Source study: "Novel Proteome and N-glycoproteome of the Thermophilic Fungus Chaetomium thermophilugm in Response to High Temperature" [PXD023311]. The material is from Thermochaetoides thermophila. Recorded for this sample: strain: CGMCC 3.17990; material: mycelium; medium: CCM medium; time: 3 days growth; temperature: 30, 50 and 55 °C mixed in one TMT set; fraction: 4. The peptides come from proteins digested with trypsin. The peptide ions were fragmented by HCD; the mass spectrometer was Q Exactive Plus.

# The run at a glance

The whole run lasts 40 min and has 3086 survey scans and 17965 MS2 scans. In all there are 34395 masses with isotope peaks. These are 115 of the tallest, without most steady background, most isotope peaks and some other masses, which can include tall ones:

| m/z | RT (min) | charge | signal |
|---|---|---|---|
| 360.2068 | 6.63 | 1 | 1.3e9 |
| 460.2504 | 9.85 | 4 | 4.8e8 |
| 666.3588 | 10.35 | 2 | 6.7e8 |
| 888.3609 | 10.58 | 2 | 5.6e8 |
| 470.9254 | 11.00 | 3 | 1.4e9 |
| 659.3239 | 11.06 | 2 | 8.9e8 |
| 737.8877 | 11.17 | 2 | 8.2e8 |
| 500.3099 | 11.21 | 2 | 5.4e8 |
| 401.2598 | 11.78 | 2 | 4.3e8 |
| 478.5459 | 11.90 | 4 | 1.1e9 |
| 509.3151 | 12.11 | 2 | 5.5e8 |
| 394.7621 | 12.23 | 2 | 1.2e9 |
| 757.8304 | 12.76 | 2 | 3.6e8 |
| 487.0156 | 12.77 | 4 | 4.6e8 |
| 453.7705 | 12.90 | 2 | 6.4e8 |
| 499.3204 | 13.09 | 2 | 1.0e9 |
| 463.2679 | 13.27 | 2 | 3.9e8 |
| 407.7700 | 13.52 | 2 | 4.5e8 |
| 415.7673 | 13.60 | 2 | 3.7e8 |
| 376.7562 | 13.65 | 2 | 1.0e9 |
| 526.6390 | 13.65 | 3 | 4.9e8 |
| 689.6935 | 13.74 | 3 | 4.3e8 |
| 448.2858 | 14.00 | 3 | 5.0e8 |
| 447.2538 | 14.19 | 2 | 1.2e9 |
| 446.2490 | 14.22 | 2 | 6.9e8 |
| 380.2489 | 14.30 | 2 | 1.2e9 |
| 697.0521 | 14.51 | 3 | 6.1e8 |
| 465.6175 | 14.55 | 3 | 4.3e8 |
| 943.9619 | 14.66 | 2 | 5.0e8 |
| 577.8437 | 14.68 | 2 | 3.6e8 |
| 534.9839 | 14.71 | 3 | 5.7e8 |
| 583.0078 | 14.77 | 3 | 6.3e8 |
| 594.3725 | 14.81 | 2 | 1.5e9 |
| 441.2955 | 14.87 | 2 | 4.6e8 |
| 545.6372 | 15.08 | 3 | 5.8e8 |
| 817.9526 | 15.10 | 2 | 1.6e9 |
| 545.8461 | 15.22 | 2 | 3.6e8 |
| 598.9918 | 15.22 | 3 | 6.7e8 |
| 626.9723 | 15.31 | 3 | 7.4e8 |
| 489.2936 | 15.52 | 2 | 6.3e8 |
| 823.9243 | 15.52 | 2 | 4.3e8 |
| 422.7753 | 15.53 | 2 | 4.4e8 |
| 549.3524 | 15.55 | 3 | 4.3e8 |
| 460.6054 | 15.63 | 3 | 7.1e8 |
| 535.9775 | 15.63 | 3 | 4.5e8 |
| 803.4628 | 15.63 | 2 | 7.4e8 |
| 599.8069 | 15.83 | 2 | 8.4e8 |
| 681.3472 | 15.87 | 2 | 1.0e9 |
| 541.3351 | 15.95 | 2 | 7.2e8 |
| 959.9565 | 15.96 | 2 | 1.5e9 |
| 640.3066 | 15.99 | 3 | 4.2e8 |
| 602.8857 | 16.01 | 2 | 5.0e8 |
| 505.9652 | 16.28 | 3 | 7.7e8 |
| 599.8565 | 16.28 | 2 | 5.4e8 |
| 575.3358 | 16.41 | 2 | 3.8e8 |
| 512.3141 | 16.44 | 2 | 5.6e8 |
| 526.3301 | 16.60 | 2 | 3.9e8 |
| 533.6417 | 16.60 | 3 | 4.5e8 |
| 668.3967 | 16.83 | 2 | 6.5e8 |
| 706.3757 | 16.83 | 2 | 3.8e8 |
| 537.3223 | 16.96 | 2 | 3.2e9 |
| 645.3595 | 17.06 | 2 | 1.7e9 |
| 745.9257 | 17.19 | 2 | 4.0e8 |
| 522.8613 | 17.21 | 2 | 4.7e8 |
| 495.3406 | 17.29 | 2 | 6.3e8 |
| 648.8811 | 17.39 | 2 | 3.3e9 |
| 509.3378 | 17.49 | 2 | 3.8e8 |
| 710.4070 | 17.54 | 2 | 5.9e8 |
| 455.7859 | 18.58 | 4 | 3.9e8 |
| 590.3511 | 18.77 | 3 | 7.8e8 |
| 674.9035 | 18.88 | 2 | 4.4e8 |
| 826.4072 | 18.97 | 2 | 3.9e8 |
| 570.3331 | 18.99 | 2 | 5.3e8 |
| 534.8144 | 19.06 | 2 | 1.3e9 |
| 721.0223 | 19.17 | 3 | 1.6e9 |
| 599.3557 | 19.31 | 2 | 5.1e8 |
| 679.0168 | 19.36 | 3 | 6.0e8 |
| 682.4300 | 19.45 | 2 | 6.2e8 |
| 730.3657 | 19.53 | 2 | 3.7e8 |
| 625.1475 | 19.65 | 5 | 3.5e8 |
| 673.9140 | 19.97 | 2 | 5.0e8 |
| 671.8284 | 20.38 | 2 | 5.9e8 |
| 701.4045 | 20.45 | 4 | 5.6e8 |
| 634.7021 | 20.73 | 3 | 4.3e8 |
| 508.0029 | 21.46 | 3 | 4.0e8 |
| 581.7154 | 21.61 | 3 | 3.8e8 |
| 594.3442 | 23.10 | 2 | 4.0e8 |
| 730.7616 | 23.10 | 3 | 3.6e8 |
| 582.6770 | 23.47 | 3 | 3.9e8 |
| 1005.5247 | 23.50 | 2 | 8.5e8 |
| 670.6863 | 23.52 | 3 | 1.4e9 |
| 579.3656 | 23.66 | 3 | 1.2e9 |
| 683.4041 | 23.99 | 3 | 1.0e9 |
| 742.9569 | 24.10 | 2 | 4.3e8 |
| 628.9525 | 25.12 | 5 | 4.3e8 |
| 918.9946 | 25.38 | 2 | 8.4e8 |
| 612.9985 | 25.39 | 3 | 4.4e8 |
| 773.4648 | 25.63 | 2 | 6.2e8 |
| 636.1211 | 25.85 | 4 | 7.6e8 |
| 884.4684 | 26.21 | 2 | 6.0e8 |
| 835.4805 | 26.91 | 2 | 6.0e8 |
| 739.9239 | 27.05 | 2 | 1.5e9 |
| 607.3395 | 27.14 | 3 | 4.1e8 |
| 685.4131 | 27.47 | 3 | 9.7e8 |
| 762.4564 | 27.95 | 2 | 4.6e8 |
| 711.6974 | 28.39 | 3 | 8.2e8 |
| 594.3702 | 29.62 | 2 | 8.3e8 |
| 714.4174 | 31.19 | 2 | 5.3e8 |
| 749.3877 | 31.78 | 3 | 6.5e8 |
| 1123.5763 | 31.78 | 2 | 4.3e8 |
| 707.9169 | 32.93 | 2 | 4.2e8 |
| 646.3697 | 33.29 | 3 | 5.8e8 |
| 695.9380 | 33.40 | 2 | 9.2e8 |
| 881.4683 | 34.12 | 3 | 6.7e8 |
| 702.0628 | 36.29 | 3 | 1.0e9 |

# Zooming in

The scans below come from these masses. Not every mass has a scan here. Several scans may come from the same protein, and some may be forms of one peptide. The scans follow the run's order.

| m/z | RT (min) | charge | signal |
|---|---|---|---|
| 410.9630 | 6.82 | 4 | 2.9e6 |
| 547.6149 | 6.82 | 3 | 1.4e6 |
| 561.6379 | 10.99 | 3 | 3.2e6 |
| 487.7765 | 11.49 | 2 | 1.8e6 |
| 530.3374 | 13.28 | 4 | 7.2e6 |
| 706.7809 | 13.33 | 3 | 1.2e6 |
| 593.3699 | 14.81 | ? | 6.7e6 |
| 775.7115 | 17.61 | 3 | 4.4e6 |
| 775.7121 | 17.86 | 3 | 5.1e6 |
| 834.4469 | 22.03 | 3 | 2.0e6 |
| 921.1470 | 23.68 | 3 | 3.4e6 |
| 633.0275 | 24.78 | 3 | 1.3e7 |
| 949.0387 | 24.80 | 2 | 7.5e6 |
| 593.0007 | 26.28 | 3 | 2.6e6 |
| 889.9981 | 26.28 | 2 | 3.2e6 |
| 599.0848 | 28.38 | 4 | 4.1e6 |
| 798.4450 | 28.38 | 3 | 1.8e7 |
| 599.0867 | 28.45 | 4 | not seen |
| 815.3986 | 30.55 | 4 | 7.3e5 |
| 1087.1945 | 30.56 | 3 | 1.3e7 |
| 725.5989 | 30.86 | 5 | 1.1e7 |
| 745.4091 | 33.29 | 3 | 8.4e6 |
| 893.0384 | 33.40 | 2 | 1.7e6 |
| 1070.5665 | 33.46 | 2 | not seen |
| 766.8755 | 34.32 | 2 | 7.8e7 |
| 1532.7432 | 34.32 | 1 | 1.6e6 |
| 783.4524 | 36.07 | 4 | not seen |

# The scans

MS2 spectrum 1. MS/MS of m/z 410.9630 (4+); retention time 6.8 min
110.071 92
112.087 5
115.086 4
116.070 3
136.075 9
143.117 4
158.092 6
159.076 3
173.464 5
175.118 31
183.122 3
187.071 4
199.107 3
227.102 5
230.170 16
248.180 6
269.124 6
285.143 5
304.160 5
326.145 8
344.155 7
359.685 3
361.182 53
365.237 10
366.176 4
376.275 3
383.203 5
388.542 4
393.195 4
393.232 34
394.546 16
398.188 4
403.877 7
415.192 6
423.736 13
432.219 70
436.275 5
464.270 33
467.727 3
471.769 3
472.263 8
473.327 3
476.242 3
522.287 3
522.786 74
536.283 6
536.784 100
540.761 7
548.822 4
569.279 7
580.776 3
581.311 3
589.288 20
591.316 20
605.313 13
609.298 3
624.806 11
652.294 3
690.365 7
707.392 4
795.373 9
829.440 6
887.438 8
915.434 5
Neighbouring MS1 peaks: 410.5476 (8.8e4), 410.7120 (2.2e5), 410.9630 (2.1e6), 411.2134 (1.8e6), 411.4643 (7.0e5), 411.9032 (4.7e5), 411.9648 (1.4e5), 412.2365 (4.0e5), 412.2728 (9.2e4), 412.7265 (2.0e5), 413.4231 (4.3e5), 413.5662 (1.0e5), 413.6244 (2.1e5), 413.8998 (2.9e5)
Call: (tmt)-YAPERPEHAGER
Conf.: high, 99%
Annotation: 110.07: imm. H; 112.09: imm. R-NH3; 136.08: imm. Y; 158.09: y1-NH3; 159.08: internal-GE-CO; 175.12: y1; 187.07: internal-GE; 199.11: internal-PE-CO; 227.10: internal-PE; 230.17: intact tag; 285.14: y5²⁺; 304.16: y2; 344.16: y3-NH3; 361.18: y3; 365.24: a1; 383.20: internal-PER; 393.20: y10³⁺; 393.23: b1; 398.19: y7²⁺; 403.88: b8³⁺; 415.19: y4-NH3; 423.74: b5²⁺; 432.22: y4; 436.28: a2; 464.27: b2; 467.73: y8-NH3²⁺; 472.26: b6²⁺; 476.24: y8²⁺; 536.78: b7²⁺; 540.76: y9²⁺; 569.28: y5; 580.78: y10-NH3²⁺; 589.29: y10²⁺; 605.31: b8²⁺; 609.30: internal-PERPE; 624.81: y11²⁺; 690.37: b4; 795.37: y7; 829.44: b5-NH3

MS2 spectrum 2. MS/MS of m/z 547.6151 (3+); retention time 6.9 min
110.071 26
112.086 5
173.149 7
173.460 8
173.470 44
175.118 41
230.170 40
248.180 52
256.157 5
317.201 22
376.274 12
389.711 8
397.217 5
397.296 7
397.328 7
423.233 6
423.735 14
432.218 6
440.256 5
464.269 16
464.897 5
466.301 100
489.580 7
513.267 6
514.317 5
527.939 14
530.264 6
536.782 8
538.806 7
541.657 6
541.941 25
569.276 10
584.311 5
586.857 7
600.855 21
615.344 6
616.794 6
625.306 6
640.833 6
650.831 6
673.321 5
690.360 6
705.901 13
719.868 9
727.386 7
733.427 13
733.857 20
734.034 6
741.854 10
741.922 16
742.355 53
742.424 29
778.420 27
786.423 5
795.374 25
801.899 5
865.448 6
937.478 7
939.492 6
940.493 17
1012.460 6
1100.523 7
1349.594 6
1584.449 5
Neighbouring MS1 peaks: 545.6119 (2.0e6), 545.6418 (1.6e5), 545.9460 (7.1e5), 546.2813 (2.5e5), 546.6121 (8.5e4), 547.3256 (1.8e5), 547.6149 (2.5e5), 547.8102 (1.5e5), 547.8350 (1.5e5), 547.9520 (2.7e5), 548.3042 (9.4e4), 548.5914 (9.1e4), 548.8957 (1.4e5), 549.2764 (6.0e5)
Same neutral mass as scan 1, at another charge and at about the same time. Recurring here: scan 1's b2, b4, b5²⁺, b7²⁺, y1, y4, y5 and y7.
Call: (tmt)-YAPERPEHAGER
Conf.: high, 99%
Annotation: 110.07: imm. H; 112.09: imm. R-NH3; 175.12: y1; 230.17: intact tag; 423.74: b5²⁺; 432.22: y4; 464.27: b2; 536.78: b7²⁺; 541.94: precursor-NH3³⁺; 569.28: y5; 640.83: b9²⁺; 690.36: b4; 733.86: b11²⁺; 795.37: y7

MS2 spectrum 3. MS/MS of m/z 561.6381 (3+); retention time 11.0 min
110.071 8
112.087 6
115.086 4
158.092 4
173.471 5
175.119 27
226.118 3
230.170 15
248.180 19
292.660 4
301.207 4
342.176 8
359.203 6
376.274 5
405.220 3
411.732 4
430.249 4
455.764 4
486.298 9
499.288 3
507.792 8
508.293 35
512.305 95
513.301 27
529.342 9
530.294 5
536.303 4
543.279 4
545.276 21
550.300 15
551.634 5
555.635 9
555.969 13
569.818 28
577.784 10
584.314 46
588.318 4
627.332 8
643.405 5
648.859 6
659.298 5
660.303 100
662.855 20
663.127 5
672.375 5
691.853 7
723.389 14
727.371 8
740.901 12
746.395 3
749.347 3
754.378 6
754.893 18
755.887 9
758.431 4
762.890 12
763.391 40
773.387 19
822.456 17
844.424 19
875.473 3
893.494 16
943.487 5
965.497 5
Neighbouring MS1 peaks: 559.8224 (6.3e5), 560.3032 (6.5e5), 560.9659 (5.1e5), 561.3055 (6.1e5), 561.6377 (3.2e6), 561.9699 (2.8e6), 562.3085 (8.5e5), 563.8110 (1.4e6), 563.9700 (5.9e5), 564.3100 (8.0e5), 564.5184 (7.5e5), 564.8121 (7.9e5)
Call: (tmt)-AEDDIAVRPQPSR
Conf.: high, 99%
Annotation: 112.09: imm. R-NH3; 158.09: y1-NH3; 175.12: y1; 226.12: internal-PQ; 230.17: intact tag; 292.66: y5²⁺; 301.21: b1; 342.18: y3-NH3; 359.20: y3; 411.73: y7-NH3²⁺; 430.25: b2; 455.76: y8²⁺; 512.31: y9²⁺; 545.28: b3; 550.30: b8²⁺; 555.64: precursor-H2O³⁺; 555.97: precursor-H2O³⁺ iso1; 569.82: y10²⁺; 584.31: y5; 627.33: y11²⁺; 660.30: b4; 662.86: b10²⁺; 691.85: y12²⁺; 723.39: y6-NH3; 754.89: b12²⁺; 773.39: b5; 822.46: y7-NH3; 844.42: b6; 893.49: y8-NH3; 943.49: b7

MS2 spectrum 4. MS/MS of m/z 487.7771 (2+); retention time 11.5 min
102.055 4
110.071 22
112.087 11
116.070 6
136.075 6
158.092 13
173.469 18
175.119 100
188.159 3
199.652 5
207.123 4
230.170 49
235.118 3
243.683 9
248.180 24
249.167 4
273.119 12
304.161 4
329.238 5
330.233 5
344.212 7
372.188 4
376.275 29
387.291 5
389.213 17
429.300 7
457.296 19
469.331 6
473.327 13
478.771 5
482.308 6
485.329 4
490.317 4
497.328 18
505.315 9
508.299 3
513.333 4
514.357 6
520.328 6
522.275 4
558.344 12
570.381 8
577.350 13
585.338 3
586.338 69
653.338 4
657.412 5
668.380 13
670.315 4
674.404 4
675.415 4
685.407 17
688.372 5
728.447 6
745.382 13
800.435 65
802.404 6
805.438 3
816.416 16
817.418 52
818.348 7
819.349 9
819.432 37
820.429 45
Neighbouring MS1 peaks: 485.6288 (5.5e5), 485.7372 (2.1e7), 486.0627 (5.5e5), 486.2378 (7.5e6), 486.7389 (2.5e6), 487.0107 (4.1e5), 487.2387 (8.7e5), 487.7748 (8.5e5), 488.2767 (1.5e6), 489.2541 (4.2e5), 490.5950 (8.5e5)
Call: (tmt)-GGLEVDR
Conf.: high, 99%
Annotation: 102.06: imm. E; 112.09: imm. R-NH3; 158.09: y1-NH3; 175.12: y1; 230.17: intact tag; 273.12: y2-NH3; 344.21: b2; 372.19: y3-NH3; 389.21: y3; 429.30: a3; 457.30: b3; 478.77: precursor-H2O²⁺; 558.34: a4; 586.34: b4; 657.41: a5; 685.41: b5; 800.44: b6

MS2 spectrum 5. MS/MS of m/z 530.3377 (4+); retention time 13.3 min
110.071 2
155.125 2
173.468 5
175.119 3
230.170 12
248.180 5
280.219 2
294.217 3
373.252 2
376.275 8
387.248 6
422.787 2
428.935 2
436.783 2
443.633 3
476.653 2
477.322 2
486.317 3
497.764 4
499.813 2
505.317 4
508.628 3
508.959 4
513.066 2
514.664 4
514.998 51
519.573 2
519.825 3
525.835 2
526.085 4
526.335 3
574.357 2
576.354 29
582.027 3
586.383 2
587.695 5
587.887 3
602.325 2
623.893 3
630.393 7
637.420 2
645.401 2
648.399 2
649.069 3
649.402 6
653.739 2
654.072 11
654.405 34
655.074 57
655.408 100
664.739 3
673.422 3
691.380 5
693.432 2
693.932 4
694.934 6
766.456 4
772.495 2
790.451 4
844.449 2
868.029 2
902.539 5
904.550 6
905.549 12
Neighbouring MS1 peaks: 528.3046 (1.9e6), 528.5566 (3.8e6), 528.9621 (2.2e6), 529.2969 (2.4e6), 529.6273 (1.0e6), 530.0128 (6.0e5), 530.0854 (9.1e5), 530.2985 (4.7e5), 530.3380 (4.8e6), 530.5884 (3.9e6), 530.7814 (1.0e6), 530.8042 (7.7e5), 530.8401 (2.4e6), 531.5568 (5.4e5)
Call: (tmt)-K(tmt)GEVVK(tmt)VDAEK(tmt)
Conf.: high, 99%
Annotation: 230.17: intact tag; 294.22: b1²⁺; 376.28: y1; 387.25: b3²⁺; 436.78: b4²⁺; 443.63: b6³⁺; 476.65: b7³⁺; 486.32: b5²⁺; 505.32: y2; 515.00: b8³⁺; 525.84: precursor-H2O⁴⁺; 526.09: precursor-NH3⁴⁺; 526.34: precursor-NH3⁴⁺ iso1; 574.36: y6²⁺; 576.35: y3; 623.89: y7²⁺; 673.42: y8²⁺; 691.38: y4; 766.46: y10²⁺; 790.45: y5

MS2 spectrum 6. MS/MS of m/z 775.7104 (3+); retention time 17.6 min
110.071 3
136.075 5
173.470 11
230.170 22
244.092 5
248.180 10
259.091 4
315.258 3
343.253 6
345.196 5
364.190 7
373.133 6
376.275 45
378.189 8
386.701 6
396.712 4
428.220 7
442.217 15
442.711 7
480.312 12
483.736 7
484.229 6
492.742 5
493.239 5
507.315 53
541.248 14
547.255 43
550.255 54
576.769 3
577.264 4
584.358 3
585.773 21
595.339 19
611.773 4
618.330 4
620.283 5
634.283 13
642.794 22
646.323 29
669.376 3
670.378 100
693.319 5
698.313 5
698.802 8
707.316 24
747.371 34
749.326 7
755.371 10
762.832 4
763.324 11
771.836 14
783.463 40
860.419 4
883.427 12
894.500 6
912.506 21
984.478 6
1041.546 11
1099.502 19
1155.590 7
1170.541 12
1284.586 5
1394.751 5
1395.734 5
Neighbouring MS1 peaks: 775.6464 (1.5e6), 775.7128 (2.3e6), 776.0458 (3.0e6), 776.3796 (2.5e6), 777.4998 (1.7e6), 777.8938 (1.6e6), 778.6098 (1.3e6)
Call: (tmt)-IHDC(cam)QTN(deam)ANEEIYMK(tmt)
Conf.: high, 99%
Annotation: 110.07: imm. H; 136.08: imm. Y; 230.17: intact tag; 244.09: internal-NE; 259.09: internal-EE; 315.26: a1; 343.25: b1; 373.13: internal-NEE; 376.28: y1; 378.19: b4²⁺; 442.22: b5²⁺; 480.31: b2; 483.74: b6-H2O²⁺; 484.23: b6-NH3²⁺; 492.74: b6²⁺; 493.24: b6²⁺ iso1; 507.32: y2; 541.25: b7-H2O²⁺; 550.26: b7²⁺; 576.77: b8-H2O²⁺; 577.26: b8-NH3²⁺; 585.77: b8²⁺; 595.34: b3; 634.28: b9-NH3²⁺; 642.79: b9²⁺; 670.38: y3; 698.31: b10-H2O²⁺; 698.80: b10-NH3²⁺; 707.32: b10²⁺; 755.37: b4; 762.83: b11-H2O²⁺; 763.32: b11-NH3²⁺; 771.84: b11²⁺; 783.46: y4; 883.43: b5; 894.50: y5-H2O; 912.51: y5; 984.48: b6; 1041.55: y6; 1099.50: b7; 1155.59: y7; 1170.54: b8; 1284.59: b9

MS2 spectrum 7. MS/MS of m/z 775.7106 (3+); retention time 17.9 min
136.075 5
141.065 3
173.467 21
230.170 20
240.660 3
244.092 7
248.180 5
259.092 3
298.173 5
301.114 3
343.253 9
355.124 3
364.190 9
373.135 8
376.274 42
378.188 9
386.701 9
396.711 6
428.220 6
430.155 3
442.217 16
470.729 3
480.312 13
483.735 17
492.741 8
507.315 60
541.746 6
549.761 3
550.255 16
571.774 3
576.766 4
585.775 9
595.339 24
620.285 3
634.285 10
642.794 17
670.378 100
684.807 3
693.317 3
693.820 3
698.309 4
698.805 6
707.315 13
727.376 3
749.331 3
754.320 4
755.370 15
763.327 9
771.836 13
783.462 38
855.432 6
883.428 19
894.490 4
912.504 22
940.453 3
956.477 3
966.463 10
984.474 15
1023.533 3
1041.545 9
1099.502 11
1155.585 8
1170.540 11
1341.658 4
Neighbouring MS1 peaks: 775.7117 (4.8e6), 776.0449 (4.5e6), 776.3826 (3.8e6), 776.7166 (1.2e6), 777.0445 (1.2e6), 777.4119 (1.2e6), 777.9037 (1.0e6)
Same precursor as scan 6 and at about the same time. Shared peaks include scan 6's b11²⁺, y1, y2, y3, y4, y5, y6 and y7.
Call: (tmt)-IHDC(cam)QTN(deam)ANEEIYMK(tmt)
Conf.: high, 99%
Annotation: 136.08: imm. Y; 230.17: intact tag; 240.66: b2²⁺; 244.09: internal-NE; 259.09: internal-EE; 298.17: b3²⁺; 301.11: internal-N(deam)AN; 343.25: b1; 355.12: internal-NEE-H2O; 373.14: internal-NEE; 376.27: y1; 378.19: b4²⁺; 430.16: internal-N(deam)ANE; 442.22: b5²⁺; 480.31: b2; 483.74: b6-H2O²⁺; 492.74: b6²⁺; 507.32: y2; 541.75: b7-NH3²⁺; 550.26: b7²⁺; 576.77: b8-H2O²⁺; 585.78: b8²⁺; 595.34: b3; 634.29: b9-NH3²⁺; 642.79: b9²⁺; 670.38: y3; 698.31: b10-H2O²⁺; 698.81: b10-NH3²⁺; 707.32: b10²⁺; 727.38: a4; 755.37: b4; 763.33: b11-NH3²⁺; 771.84: b11²⁺; 783.46: y4; 855.43: a5; 883.43: b5; 894.49: y5-H2O; 912.50: y5; 956.48: a6; 966.46: b6-H2O; 984.47: b6; 1023.53: y6-H2O; 1041.55: y6; 1099.50: b7; 1155.59: y7; 1170.54: b8; 1341.66: y9

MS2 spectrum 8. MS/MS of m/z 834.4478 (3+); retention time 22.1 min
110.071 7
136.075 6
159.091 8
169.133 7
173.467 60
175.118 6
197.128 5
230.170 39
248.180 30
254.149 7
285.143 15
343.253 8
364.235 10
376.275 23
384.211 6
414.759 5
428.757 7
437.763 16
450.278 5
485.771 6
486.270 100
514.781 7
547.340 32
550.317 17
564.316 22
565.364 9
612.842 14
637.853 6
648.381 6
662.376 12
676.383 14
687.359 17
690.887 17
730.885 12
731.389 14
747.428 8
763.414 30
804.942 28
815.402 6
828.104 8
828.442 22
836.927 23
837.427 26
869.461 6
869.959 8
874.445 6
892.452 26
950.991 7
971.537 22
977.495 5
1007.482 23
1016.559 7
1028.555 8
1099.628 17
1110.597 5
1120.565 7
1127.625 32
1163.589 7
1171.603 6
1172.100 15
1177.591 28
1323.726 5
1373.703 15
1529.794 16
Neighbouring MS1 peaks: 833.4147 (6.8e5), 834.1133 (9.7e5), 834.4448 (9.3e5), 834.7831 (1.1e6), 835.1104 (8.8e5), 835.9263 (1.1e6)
Call: (tmt)-LLRDEN(deam)GVPVGLDESEGNK(tmt) at M+1
Conf.: fairly high, 90%
Annotation: 169.13: internal-VP-CO; 197.13: internal-VP; 230.17: intact tag; 254.15: internal-GVP; 343.25: b1; 364.24: b4²⁺; 376.28: y1; 428.76: b5²⁺; 486.27: b6²⁺; 514.78: b7²⁺; 547.34: y3; 564.32: b8²⁺; 612.84: b9²⁺; 662.38: b10²⁺; 676.38: y4; 687.36: y11²⁺; 690.89: b11²⁺; 747.43: b12²⁺; 763.41: y5; 804.94: b13²⁺; 828.10: precursor-H2O³⁺; 828.44: precursor-NH3³⁺; 869.46: b14²⁺; 869.96: b14²⁺ iso1; 874.45: y6-H2O; 892.45: y6; 971.54: b6; 977.50: b16²⁺; 1007.48: y7; 1028.56: b7; 1099.63: a8; 1110.60: b8-NH3; 1120.57: y8; 1127.63: b8; 1177.59: y9; 1373.70: y11; 1529.79: y13

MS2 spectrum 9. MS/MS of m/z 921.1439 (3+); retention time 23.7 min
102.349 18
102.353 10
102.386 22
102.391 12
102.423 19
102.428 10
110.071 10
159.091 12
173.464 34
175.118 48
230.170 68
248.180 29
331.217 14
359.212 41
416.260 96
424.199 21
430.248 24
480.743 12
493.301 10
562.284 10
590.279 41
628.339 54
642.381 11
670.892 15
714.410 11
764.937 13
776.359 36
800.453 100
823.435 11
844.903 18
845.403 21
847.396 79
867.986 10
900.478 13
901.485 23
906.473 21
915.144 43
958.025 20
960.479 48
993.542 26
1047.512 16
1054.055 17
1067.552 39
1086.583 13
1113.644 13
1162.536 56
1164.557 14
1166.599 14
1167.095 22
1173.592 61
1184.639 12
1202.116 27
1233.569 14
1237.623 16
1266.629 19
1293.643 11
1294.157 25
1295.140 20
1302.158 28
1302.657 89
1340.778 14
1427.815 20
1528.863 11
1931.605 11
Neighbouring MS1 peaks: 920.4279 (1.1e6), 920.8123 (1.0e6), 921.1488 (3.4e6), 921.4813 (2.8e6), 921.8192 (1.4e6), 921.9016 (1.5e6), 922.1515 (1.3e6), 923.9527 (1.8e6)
Call: (tmt)-EAC(cam)WAISN(deam)ATSGGLQK(tmt)PDQIR
Conf.: high, 99%
Annotation: 159.09: imm. W; 175.12: y1; 230.17: intact tag; 331.22: a1; 359.21: b1; 416.26: y3; 430.25: b2; 493.30: y6²⁺; 562.28: a3; 590.28: b3; 628.34: y5; 642.38: y9²⁺; 670.89: y10²⁺; 714.41: y11²⁺; 764.94: y12²⁺; 776.36: b4; 800.45: y13²⁺; 847.40: b5; 901.49: y15²⁺; 915.14: precursor-H2O³⁺; 958.03: y16²⁺; 960.48: b6; 993.54: y17²⁺; 1047.51: b7; 1067.55: b16²⁺; 1086.58: y18²⁺; 1162.54: b8; 1166.60: y19²⁺; 1167.10: y19²⁺ iso1; 1173.59: b18²⁺; 1202.12: y20²⁺; 1233.57: b9; 1237.62: b19²⁺; 1294.16: b20²⁺; 1340.78: y10; 1427.82: y11; 1528.86: y12

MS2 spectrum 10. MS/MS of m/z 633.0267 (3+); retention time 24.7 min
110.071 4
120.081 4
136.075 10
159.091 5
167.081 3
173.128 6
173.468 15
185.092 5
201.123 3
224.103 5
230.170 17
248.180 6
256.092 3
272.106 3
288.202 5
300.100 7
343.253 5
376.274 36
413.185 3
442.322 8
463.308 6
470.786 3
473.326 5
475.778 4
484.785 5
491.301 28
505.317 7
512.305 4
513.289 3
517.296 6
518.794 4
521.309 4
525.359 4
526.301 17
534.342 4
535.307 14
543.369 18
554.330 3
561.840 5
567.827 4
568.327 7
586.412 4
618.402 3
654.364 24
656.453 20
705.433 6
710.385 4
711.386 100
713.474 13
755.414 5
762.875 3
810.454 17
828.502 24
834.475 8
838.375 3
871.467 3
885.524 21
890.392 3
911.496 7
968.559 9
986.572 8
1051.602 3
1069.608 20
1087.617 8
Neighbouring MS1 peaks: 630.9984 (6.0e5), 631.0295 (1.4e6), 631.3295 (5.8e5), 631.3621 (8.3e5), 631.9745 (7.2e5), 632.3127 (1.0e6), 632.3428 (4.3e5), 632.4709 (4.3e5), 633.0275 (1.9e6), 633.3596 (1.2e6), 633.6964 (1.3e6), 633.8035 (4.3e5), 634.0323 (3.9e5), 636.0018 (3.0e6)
Call: (tmt)-IVTLGDGTTVGYDK(tmt)
Conf.: high, 99%
Annotation: 136.08: imm. Y; 173.13: internal-VT-CO; 201.12: internal-VT; 230.17: intact tag; 343.25: b1; 376.27: y1; 442.32: b2; 491.30: y2; 525.36: b3-H2O; 543.37: b3; 654.36: y3; 656.45: b4; 711.39: y4; 713.47: b5; 810.45: y5; 828.50: b6; 885.52: b7; 911.50: y6; 968.56: b8-H2O; 986.57: b8; 1069.61: b9-H2O; 1087.62: b9

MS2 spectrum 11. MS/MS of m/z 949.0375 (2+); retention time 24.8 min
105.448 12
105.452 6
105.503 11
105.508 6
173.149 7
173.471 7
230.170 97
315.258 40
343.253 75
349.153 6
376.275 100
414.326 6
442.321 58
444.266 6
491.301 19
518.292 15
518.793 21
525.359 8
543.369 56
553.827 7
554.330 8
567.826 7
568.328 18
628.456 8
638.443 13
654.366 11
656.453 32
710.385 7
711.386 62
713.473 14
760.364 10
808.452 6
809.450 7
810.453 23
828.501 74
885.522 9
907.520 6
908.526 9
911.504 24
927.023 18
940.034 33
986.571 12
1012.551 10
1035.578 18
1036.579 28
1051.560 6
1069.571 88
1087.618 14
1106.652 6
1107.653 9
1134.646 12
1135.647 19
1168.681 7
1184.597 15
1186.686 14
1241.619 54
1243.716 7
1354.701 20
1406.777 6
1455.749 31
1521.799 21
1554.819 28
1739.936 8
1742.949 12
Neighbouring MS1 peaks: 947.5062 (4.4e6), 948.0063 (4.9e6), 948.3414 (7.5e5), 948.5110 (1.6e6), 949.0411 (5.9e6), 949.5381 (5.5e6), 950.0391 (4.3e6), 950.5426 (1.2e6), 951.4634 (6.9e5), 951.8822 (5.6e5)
The same neutral mass as scan 10, in a different charge state and at about the same time. The peaks in common include that scan's b8, b9, y1, y2, y3, y4, y5 and y6.
Call: (tmt)-IVTLGDGTTVGYDK(tmt)
Conf.: high, 99%
Annotation: 230.17: intact tag; 315.26: a1; 343.25: b1; 376.28: y1; 414.33: a2; 442.32: b2; 491.30: y2; 525.36: b3-H2O; 543.37: b3; 628.46: a4; 638.44: b4-H2O; 654.37: y3; 656.45: b4; 711.39: y4; 713.47: b5; 810.45: y5; 828.50: b6; 885.52: b7; 911.50: y6; 940.03: precursor-H2O²⁺; 986.57: b8; 1012.55: y7; 1051.56: y8-H2O; 1069.57: y8; 1087.62: b9; 1168.68: b10-H2O; 1184.60: y9; 1186.69: b10; 1241.62: y10; 1243.72: b11; 1354.70: y11; 1406.78: b12; 1455.75: y12; 1521.80: b13; 1554.82: y13

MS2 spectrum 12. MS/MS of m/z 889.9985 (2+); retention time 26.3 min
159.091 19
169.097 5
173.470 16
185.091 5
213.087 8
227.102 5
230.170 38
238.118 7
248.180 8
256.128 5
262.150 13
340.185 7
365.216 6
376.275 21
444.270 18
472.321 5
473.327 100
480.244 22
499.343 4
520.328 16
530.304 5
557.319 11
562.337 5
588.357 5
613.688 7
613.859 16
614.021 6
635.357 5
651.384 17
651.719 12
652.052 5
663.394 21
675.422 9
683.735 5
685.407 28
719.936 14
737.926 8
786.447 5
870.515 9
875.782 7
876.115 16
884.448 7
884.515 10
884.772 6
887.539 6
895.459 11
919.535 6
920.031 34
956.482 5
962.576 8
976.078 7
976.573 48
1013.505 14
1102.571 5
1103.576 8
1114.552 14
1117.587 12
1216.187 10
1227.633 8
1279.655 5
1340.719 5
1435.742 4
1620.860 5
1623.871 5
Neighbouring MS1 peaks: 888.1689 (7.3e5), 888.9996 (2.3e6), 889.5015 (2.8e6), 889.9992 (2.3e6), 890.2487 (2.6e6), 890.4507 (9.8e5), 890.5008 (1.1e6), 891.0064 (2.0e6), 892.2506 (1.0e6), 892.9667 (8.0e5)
Call: (tmt)-LGVAC(cam)LSGDLGEK(tmt) at M+2
Conf.: very low, 30%
Alternatives: (tmt)-EGRVVGEM(ox)IGEK(tmt) at M+1, very low, 25%
Another sequence also explains some of the peaks.
Annotation for the leading candidate: 230.17: intact tag; 376.28: y1; 499.34: b3; 562.34: y3; 675.42: y4; 1102.57: b9; 1103.58: b9 iso1

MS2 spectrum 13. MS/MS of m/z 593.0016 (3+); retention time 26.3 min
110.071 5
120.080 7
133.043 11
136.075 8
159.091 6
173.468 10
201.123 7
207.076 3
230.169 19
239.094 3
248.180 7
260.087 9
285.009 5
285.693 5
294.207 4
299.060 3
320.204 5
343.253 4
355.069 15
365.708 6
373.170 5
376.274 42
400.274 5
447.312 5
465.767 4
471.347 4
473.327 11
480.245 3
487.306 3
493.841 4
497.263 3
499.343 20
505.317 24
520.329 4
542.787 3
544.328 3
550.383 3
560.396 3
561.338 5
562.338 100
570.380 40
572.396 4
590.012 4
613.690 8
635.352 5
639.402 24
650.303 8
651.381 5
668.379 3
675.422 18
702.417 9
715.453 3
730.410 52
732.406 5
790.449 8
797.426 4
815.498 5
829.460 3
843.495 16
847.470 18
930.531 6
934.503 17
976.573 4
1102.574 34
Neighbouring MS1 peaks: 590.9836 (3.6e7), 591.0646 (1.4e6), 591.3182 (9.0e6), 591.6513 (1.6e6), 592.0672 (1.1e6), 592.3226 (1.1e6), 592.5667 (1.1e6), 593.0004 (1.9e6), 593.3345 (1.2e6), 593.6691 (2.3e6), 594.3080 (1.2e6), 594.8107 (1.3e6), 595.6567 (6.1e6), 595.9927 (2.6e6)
Call: (tmt)-LGVAC(cam)LSGDLGEK(tmt)
Conf.: high, 99%
Annotation: 133.04: imm. C(cam); 201.12: internal-LS; 230.17: intact tag; 260.09: internal-SGD; 343.25: b1; 373.17: internal-LSGD; 376.27: y1; 400.27: b2; 471.35: a3; 487.31: y2-H2O; 499.34: b3; 505.32: y2; 544.33: y3-H2O; 562.34: y3; 570.38: b4; 675.42: y4; 702.42: a5; 730.41: b5; 790.45: y5; 815.50: a6; 829.46: y6-H2O; 843.50: b6; 847.47: y6; 930.53: b7; 934.50: y7; 1102.57: b9

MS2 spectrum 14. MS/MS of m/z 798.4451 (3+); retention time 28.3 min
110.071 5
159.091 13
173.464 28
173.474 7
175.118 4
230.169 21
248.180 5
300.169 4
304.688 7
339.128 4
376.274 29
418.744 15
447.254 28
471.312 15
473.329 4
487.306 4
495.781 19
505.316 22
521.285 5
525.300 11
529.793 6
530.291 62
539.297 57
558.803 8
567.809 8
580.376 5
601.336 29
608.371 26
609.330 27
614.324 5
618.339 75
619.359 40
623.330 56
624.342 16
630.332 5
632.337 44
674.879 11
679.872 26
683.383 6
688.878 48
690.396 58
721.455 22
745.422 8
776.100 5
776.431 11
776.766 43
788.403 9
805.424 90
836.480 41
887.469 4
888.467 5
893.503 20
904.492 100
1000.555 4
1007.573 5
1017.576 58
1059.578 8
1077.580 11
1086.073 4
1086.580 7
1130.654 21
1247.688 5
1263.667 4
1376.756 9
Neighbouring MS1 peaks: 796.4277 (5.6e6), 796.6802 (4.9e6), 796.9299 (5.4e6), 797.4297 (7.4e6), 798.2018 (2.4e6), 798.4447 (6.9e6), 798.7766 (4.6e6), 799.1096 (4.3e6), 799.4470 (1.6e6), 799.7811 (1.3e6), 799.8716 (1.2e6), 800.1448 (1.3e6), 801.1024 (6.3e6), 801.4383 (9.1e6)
Call: (tmt)-LQHIDGPSWLIVDANEK(tmt)
Conf.: high, 99%
Annotation: 110.07: imm. H; 159.09: imm. W; 230.17: intact tag; 300.17: internal-WL; 304.69: b3²⁺; 376.27: y1; 418.74: b5²⁺; 447.25: b6²⁺; 471.31: b2; 487.31: y2-H2O; 495.78: b7²⁺; 505.32: y2; 530.29: b8-H2O²⁺; 539.30: b8²⁺; 580.38: a3; 608.37: b3; 619.36: y3; 623.33: b9-H2O²⁺; 632.34: b9²⁺; 679.87: b10-H2O²⁺; 688.88: b10²⁺; 690.40: y4; 721.46: b4; 745.42: b11²⁺; 788.40: y5-NH3; 805.42: y5; 836.48: b5; 887.47: y6-NH3; 888.47: y6-NH3 iso1; 893.50: b6; 904.49: y6; 1000.56: y7-NH3; 1017.58: y7; 1059.58: b8-H2O; 1077.58: b8; 1130.65: y8; 1263.67: b9; 1376.76: b10

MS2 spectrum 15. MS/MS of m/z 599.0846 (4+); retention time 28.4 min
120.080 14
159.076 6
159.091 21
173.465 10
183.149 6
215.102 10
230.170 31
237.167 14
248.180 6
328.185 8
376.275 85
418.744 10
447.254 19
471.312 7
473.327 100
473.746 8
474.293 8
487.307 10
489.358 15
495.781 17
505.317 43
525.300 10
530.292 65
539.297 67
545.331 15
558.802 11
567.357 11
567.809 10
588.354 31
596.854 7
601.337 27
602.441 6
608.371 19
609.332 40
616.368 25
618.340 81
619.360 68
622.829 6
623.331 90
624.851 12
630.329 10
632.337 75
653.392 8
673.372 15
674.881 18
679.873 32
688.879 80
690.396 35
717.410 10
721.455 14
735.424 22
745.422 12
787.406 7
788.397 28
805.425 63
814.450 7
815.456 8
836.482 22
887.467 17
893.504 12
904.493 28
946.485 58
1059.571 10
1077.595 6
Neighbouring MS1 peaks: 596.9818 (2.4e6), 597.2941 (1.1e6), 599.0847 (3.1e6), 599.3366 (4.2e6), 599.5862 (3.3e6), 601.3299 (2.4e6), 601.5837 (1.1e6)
Same neutral mass as scan 14, in a different charge state and at about the same time. Recurring here: that scan's b10²⁺, b11²⁺, y1, y2, y3, y4, y5 and y6.
Call: (tmt)-LQHIDGPSWLIVDANEK(tmt)
Conf.: high, 99%
Annotation: 159.09: imm. W; 215.10: internal-VD; 230.17: intact tag; 328.19: internal-IVD; 376.28: y1; 418.74: b5²⁺; 447.25: b6²⁺; 471.31: b2; 487.31: y2-H2O; 495.78: b7²⁺; 505.32: y2; 530.29: b8-H2O²⁺; 539.30: b8²⁺; 608.37: b3; 619.36: y3; 623.33: b9-H2O²⁺; 632.34: b9²⁺; 673.37: y4-NH3; 679.87: b10-H2O²⁺; 688.88: b10²⁺; 690.40: y4; 721.46: b4; 745.42: b11²⁺; 787.41: y5-H2O; 788.40: y5-NH3; 805.43: y5; 836.48: b5; 887.47: y6-NH3; 893.50: b6; 904.49: y6; 1059.57: b8-H2O; 1077.60: b8

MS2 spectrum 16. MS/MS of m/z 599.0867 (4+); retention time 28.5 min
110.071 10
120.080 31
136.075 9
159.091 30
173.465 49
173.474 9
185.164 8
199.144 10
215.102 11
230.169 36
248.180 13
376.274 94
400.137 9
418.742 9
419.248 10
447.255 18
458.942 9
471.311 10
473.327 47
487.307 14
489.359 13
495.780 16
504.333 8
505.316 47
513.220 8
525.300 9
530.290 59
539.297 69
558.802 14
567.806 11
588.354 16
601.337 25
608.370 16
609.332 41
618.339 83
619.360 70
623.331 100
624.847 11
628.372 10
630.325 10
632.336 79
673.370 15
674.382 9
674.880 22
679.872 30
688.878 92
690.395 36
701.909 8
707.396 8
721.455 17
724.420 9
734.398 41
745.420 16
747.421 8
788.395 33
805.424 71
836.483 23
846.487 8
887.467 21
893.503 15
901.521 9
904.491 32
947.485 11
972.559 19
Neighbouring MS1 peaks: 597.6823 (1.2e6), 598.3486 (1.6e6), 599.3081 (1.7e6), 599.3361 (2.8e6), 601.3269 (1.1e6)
The same neutral mass as scan 14, in a different charge state and at about the same time. Recurring here: scan 14's b10²⁺, b11²⁺, y1, y2, y3, y4, y5 and y6.
Call: (tmt)-LQHIDGPSWLIVDANEK(tmt)
Conf.: high, 99%
Annotation: 110.07: imm. H; 159.09: imm. W; 215.10: internal-VD; 230.17: intact tag; 376.27: y1; 418.74: b5²⁺; 447.26: b6²⁺; 471.31: b2; 487.31: y2-H2O; 495.78: b7²⁺; 505.32: y2; 530.29: b8-H2O²⁺; 539.30: b8²⁺; 608.37: b3; 619.36: y3; 623.33: b9-H2O²⁺; 632.34: b9²⁺; 673.37: y4-NH3; 679.87: b10-H2O²⁺; 688.88: b10²⁺; 690.40: y4; 721.46: b4; 745.42: b11²⁺; 788.40: y5-NH3; 805.42: y5; 836.48: b5; 887.47: y6-NH3; 893.50: b6; 904.49: y6

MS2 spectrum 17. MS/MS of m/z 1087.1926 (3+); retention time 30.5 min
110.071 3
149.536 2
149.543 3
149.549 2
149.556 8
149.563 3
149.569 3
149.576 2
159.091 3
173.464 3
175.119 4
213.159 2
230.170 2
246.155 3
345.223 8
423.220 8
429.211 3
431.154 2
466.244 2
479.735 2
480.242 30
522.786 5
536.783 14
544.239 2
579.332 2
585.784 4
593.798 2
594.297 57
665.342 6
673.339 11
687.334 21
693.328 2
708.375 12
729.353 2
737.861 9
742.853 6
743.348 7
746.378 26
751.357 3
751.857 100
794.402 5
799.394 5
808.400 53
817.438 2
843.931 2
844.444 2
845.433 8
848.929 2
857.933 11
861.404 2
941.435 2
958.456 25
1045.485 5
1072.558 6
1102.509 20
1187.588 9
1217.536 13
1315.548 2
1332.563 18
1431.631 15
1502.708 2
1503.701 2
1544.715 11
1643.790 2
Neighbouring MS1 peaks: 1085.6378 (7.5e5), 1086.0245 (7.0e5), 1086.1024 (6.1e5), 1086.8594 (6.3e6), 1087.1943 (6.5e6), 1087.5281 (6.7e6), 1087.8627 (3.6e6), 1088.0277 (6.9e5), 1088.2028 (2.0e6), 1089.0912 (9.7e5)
Call: (tmt)-TFTEHNIDWELVIVDDGSPDGTQDVAR at M+1
Conf.: high, 99%
Annotation: 110.07: imm. H; 159.09: imm. W; 175.12: y1; 213.16: internal-LV; 230.17: intact tag; 246.16: y2; 345.22: y3; 423.22: b5²⁺; 429.21: internal-WEL; 431.15: internal-DWE; 479.74: y9²⁺; 480.24: b6²⁺; 536.78: b7²⁺; 544.24: internal-IDWE; 579.33: b3; 585.78: b8-NH3²⁺; 594.30: b8²⁺; 687.33: b9²⁺; 708.38: b4; 729.35: y7-NH3; 742.85: b10-H2O²⁺; 743.35: b10-NH3²⁺; 746.38: y7; 751.86: b10²⁺; 799.39: b11-H2O²⁺; 808.40: b11²⁺; 817.44: a5; 845.43: b5; 848.93: b12-H2O²⁺; 857.93: b12²⁺; 861.40: y8; 941.44: y9-NH3; 958.46: y9; 1045.49: y10; 1072.56: b7; 1102.51: y11; 1187.59: b8; 1217.54: y12; 1315.55: y13-NH3; 1332.56: y13; 1431.63: y14; 1502.71: b10; 1503.70: b10 iso1; 1544.72: y15; 1643.79: y16

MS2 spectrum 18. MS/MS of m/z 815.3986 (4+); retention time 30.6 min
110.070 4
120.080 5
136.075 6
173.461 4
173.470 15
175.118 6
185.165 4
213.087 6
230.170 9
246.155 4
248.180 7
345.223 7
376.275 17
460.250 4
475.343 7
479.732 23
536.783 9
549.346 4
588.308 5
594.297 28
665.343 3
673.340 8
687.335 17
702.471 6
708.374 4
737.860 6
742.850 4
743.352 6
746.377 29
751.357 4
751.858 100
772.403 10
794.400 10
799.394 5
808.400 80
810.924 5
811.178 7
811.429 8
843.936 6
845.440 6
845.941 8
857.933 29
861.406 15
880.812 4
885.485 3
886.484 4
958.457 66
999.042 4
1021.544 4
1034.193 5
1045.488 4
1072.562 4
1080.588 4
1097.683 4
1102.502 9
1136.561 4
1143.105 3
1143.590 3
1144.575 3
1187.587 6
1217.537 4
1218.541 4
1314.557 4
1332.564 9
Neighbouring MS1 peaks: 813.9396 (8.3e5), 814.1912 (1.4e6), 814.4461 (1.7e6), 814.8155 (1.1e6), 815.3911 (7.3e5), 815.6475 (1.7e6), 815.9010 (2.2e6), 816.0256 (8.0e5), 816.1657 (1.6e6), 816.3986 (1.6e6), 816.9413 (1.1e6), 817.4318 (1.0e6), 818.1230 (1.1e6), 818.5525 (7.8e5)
Call: (tmt)-TFTEHNIDWELVIVDDGSPDGTQDVAR
Conf.: high, 99%
Annotation: 110.07: imm. H; 120.08: imm. F; 175.12: y1; 213.09: internal-PD; 230.17: intact tag; 246.16: y2; 345.22: y3; 460.25: y4; 479.73: y9²⁺; 536.78: b7²⁺; 588.31: y5; 594.30: b8²⁺; 687.34: b9²⁺; 708.37: b4; 742.85: b10-H2O²⁺; 743.35: b10-H2O²⁺ iso1; 746.38: y7; 751.86: b10²⁺; 799.39: b11-H2O²⁺; 808.40: b11²⁺; 845.44: b5; 857.93: b12²⁺; 861.41: y8; 958.46: y9; 1045.49: y10; 1072.56: b7; 1102.50: y11; 1187.59: b8; 1217.54: y12; 1218.54: y12 iso1; 1314.56: y13-H2O; 1332.56: y13

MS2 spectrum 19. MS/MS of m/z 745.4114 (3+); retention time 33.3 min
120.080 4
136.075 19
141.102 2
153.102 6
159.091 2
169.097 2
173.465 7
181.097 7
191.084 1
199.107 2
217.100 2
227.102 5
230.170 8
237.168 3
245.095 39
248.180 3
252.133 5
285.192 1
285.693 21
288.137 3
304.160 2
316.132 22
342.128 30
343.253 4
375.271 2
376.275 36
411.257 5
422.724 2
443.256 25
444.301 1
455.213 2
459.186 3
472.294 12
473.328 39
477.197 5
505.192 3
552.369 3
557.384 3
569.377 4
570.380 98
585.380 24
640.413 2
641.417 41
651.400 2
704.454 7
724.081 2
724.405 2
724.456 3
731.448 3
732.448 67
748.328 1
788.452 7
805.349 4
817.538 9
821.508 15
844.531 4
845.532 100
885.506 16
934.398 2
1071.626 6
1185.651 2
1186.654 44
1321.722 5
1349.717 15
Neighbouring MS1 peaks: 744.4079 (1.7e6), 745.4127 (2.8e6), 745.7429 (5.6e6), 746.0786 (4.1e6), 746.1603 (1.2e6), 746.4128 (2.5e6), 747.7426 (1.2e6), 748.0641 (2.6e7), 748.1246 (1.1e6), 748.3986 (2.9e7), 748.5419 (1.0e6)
Call: (tmt)-LELFLPEDYPM(ox)APPK(tmt)
Conf.: high, 99%
Annotation: 120.08: imm. F; 136.08: imm. Y; 141.10: internal-AP-CO; 169.10: internal-AP; 199.11: internal-PE-CO; 217.10: internal-PM(ox)-CO; 227.10: internal-PE; 230.17: intact tag; 237.17: y2²⁺; 245.10: internal-PM(ox); 285.69: y3²⁺; 316.13: internal-PM(ox)A; 342.13: internal-PED; 343.25: b1; 376.28: y1; 411.26: y6-CH4SO²⁺; 443.26: y6²⁺; 444.30: a2; 455.21: internal-LPED; 472.29: b2; 473.33: y2; 505.19: internal-PEDY; 552.37: y3-H2O; 557.38: a3; 570.38: y3; 585.38: b3; 641.42: y4; 704.45: a4; 724.08: precursor-CH4SO³⁺; 724.46: y5-CH4SO; 732.45: b4; 788.45: y5; 817.54: a5; 821.51: y6-CH4SO; 845.53: b5; 885.51: y6; 1071.63: b7; 1186.65: b8; 1321.72: a9; 1349.72: b9

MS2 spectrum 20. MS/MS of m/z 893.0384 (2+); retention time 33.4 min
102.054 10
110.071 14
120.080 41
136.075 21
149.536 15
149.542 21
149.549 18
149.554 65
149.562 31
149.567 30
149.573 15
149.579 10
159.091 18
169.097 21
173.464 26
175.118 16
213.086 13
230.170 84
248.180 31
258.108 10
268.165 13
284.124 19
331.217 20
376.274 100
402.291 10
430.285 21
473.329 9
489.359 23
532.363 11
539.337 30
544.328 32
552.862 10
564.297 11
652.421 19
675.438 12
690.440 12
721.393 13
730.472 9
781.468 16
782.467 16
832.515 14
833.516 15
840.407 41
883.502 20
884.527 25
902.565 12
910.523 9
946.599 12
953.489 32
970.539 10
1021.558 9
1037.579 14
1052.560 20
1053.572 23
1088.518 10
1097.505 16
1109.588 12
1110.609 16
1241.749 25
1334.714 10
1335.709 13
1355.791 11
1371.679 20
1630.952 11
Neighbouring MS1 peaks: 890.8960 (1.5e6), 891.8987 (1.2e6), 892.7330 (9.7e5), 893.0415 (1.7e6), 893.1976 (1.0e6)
Call: (tmt)-TVNPLELNWLK(tmt)
Conf.: high, 99%
Annotation: 102.05: imm. E; 159.09: imm. W; 230.17: intact tag; 331.22: b1; 376.27: y1; 402.29: a2; 430.29: b2; 489.36: y2; 544.33: b3; 675.44: y3; 883.50: b6; 884.53: precursor-NH3²⁺; 902.57: y5; 1241.75: y8; 1355.79: y9

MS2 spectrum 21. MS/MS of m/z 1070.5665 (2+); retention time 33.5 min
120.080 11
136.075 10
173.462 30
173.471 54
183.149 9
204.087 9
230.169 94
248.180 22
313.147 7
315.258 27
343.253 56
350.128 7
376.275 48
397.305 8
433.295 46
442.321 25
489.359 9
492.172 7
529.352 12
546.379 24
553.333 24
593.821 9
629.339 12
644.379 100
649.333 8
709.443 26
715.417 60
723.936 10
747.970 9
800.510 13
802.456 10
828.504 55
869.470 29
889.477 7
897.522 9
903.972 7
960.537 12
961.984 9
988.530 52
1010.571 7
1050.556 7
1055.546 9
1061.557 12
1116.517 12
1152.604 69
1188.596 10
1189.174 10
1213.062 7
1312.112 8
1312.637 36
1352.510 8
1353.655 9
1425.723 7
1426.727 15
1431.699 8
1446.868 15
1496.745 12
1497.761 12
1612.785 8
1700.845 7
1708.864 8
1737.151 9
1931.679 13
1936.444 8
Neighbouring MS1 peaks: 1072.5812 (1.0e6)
Call: (tmt)-IVSDAIC(cam)PWC(cam)YLGK(tmt)
Conf.: high, 99%
Annotation: 136.08: imm. Y; 230.17: intact tag; 315.26: a1; 343.25: b1; 376.28: y1; 433.30: y2; 442.32: b2; 529.35: b3; 546.38: y3; 644.38: b4; 709.44: y4; 715.42: b5; 800.51: a6; 828.50: b6; 869.47: y5; 960.54: a7; 988.53: b7; 1055.55: y6; 1061.56: precursor-H2O²⁺; 1152.60: y7; 1312.64: y8; 1425.72: y9; 1431.70: b10; 1496.75: y10

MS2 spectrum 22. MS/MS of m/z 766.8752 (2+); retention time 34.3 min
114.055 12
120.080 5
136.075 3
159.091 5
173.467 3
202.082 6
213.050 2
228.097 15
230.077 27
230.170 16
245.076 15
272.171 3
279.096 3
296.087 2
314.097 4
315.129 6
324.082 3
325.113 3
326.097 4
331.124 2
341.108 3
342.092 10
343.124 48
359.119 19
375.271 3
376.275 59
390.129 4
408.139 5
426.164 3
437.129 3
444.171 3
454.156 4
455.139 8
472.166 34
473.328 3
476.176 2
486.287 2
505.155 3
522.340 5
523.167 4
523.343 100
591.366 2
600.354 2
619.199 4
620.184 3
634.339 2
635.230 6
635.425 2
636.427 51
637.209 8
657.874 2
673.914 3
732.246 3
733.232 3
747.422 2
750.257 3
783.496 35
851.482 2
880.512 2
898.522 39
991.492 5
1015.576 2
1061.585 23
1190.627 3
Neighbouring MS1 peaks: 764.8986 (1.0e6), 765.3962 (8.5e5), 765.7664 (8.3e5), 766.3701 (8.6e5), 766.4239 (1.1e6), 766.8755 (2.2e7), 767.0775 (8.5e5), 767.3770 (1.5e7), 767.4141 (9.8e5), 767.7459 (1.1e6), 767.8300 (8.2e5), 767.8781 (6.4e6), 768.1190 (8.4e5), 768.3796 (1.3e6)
Call: (ac)-ANDEYDFLFK(tmt)
Conf.: high, 99%
Annotation: 114.06: b1; 120.08: imm. F; 136.08: imm. Y; 202.08: internal-ND-CO; 228.10: b2; 230.08: internal-ND; 230.17: intact tag; 245.08: internal-DE; 279.10: internal-YD; 315.13: a3; 325.11: b3-H2O; 326.10: b3-NH3; 341.11: internal-NDE-H2O; 343.12: b3; 359.12: internal-NDE; 376.28: y1; 390.13: internal-DEY-H2O; 408.14: internal-DEY; 426.16: internal-YDF; 444.17: a4; 454.16: b4-H2O; 455.14: b4-NH3; 472.17: b4; 523.17: internal-DEYD; 523.34: y2; 635.23: b5; 636.43: y3; 732.25: b6-H2O; 733.23: b6-NH3; 750.26: b6; 783.50: y4; 880.51: y5-H2O; 898.52: y5; 1061.59: y6; 1190.63: y7

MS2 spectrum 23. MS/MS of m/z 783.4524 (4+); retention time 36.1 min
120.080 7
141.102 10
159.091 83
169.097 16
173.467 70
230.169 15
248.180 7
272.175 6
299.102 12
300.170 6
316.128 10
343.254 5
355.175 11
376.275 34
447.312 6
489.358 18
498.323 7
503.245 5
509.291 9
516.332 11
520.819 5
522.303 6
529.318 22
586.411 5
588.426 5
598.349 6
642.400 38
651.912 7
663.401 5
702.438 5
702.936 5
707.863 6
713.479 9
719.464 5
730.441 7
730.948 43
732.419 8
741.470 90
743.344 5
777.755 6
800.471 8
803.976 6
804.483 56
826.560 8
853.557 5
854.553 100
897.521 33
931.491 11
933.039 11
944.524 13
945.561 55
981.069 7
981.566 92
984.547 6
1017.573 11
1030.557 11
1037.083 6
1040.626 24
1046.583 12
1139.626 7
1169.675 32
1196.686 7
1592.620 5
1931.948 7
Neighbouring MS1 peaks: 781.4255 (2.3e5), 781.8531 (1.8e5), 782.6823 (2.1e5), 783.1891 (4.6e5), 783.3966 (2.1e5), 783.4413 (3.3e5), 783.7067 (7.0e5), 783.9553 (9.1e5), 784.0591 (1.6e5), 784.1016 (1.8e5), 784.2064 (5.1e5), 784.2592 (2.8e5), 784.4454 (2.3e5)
Call: (tmt)-LADLVLWEPAWFGTK(tmt)PEMVLK(tmt)
Conf.: high, 99%
Annotation: 120.08: imm. F; 141.10: internal-PA-CO; 159.09: imm. W; 169.10: internal-PA; 230.17: intact tag; 272.18: internal-LW-CO; 300.17: internal-LW; 316.13: internal-WE; 343.25: b1; 355.18: internal-PAW; 376.28: y1; 489.36: y2; 498.32: internal-GTK(tmt)-H2O; 516.33: internal-GTK(tmt); 529.32: b3; 588.43: y3; 642.40: b4; 651.91: y7²⁺; 663.40: internal-FGTK(tmt); 702.44: y8²⁺; 702.94: y8²⁺ iso1; 713.48: a5; 719.46: y4; 730.95: y9²⁺; 741.47: b5; 804.48: y10²⁺; 826.56: a6; 854.55: b6; 897.52: y11²⁺; 933.04: y12²⁺; 945.56: y6; 981.57: y13²⁺; 1037.08: y14-H2O²⁺; 1040.63: b7; 1169.68: b8

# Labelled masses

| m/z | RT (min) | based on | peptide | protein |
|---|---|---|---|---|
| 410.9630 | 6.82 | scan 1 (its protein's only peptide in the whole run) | (tmt)-YAPERPEHAGER | Uncharacterized protein (G0S2H2) (rests on one peptide) |
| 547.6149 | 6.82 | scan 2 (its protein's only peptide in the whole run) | (tmt)-YAPERPEHAGER | Uncharacterized protein (G0S2H2) (rests on one peptide) |
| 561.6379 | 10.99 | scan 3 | (tmt)-AEDDIAVRPQPSR | Nitrogen regulatory protein areA GATA-like domain-containing protein (G0SEU8) |
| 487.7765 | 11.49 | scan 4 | (tmt)-GGLEVDR | DSBA-like thioredoxin domain-containing protein (G0S2A4) |
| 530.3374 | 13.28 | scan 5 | (tmt)-K(tmt)GEVVK(tmt)VDAEK(tmt) | UDP-galactopyranose mutase-like protein (G0RZF1) |
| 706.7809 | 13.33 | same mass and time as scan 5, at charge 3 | (tmt)-K(tmt)GEVVK(tmt)VDAEK(tmt) | UDP-galactopyranose mutase-like protein (G0RZF1) |
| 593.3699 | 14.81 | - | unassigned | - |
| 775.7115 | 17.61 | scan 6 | (tmt)-IHDC(cam)QTN(deam)ANEEIYMK(tmt) | Importin subunit alpha (G0SDT2) |
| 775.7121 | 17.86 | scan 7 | (tmt)-IHDC(cam)QTN(deam)ANEEIYMK(tmt) | Importin subunit alpha (G0SDT2) |
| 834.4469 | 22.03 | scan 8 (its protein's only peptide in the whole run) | (tmt)-LLRDEN(deam)GVPVGLDESEGNK(tmt) at M+1 | Uncharacterized protein (G0S2H2) (rests on one peptide) |
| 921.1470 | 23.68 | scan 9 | (tmt)-EAC(cam)WAISN(deam)ATSGGLQK(tmt)PDQIR | Importin subunit alpha (G0SDT2) |
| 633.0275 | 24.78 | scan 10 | (tmt)-IVTLGDGTTVGYDK(tmt) | UDP-galactopyranose mutase-like protein (G0RZF1) |
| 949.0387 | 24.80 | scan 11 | (tmt)-IVTLGDGTTVGYDK(tmt) | UDP-galactopyranose mutase-like protein (G0RZF1) |
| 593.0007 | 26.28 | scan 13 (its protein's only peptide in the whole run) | (tmt)-LGVAC(cam)LSGDLGEK(tmt) | Putative chitin synthase regulatory factor (G0SEU1) (rests on one peptide) |
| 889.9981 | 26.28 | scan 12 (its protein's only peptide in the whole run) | (tmt)-LGVAC(cam)LSGDLGEK(tmt) at M+2 (only a guess) | Putative chitin synthase regulatory factor (G0SEU1), if the peptide is right (rests on one peptide) |
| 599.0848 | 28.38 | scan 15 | (tmt)-LQHIDGPSWLIVDANEK(tmt) | UDP-galactopyranose mutase-like protein (G0RZF1) |
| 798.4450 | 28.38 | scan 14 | (tmt)-LQHIDGPSWLIVDANEK(tmt) | UDP-galactopyranose mutase-like protein (G0RZF1) |
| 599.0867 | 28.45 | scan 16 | (tmt)-LQHIDGPSWLIVDANEK(tmt) | UDP-galactopyranose mutase-like protein (G0RZF1) |
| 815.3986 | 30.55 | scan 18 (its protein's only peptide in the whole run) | (tmt)-TFTEHNIDWELVIVDDGSPDGTQDVAR | Dolichol-phosphate mannosyltransferase subunit 1 (G0S3S5) (rests on one peptide) |
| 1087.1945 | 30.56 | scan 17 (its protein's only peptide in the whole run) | (tmt)-TFTEHNIDWELVIVDDGSPDGTQDVAR at M+1 | Dolichol-phosphate mannosyltransferase subunit 1 (G0S3S5) (rests on one peptide) |
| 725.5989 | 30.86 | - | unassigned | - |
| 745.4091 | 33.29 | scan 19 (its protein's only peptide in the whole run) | (tmt)-LELFLPEDYPM(ox)APPK(tmt) | E2 ubiquitin-conjugating enzyme (G0S1E1) (rests on one peptide) |
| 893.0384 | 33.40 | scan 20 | (tmt)-TVNPLELNWLK(tmt) | Nitrogen regulatory protein areA GATA-like domain-containing protein (G0SEU8) |
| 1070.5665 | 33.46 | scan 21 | (tmt)-IVSDAIC(cam)PWC(cam)YLGK(tmt) | DSBA-like thioredoxin domain-containing protein (G0S2A4) |
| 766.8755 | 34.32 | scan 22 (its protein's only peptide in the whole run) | (ac)-ANDEYDFLFK(tmt) | Putative GTP-binding protein (G0RXZ2) (rests on one peptide) |
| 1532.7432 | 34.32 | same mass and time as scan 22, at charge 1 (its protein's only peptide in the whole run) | (ac)-ANDEYDFLFK(tmt) | Putative GTP-binding protein (G0RXZ2) (rests on one peptide) |
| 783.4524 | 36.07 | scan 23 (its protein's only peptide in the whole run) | (tmt)-LADLVLWEPAWFGTK(tmt)PEMVLK(tmt) | Urease (G0SF25) (rests on one peptide) |

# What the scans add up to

- Scans 1, 2 and 8: 2 peptides of Uncharacterized protein (CTHT_0017220, G0S2H2, Chaetomium thermophilum). These scans cover residues 136-147 and 394-412 of its 456 residues.
- Scans 3 and 20: 2 peptides of Nitrogen regulatory protein areA GATA-like domain-containing protein (CTHT_0059770, G0SEU8, Chaetomium thermophilum). These scans cover residues 187-199 and 250-260 of its 657 residues.
- Scans 4 and 21: 2 peptides of DSBA-like thioredoxin domain-containing protein (CTHT_0016530, G0S2A4, Chaetomium thermophilum). These scans cover residues 8-21 and 168-174 of its 230 residues.
- Scans 5, 10, 11, 14, 15 and 16: 3 peptides of UDP-galactopyranose mutase-like protein (CTHT_0002740, G0RZF1, Chaetomium thermophilum). These scans cover residues 24-40, 237-247 and 249-262 of its 515 residues.
- Scans 6, 7 and 9: 2 peptides of Importin subunit alpha (CTHT_0052900, G0SDT2, Chaetomium thermophilum). These scans cover residues 396-416 and 481-495 of its 545 residues.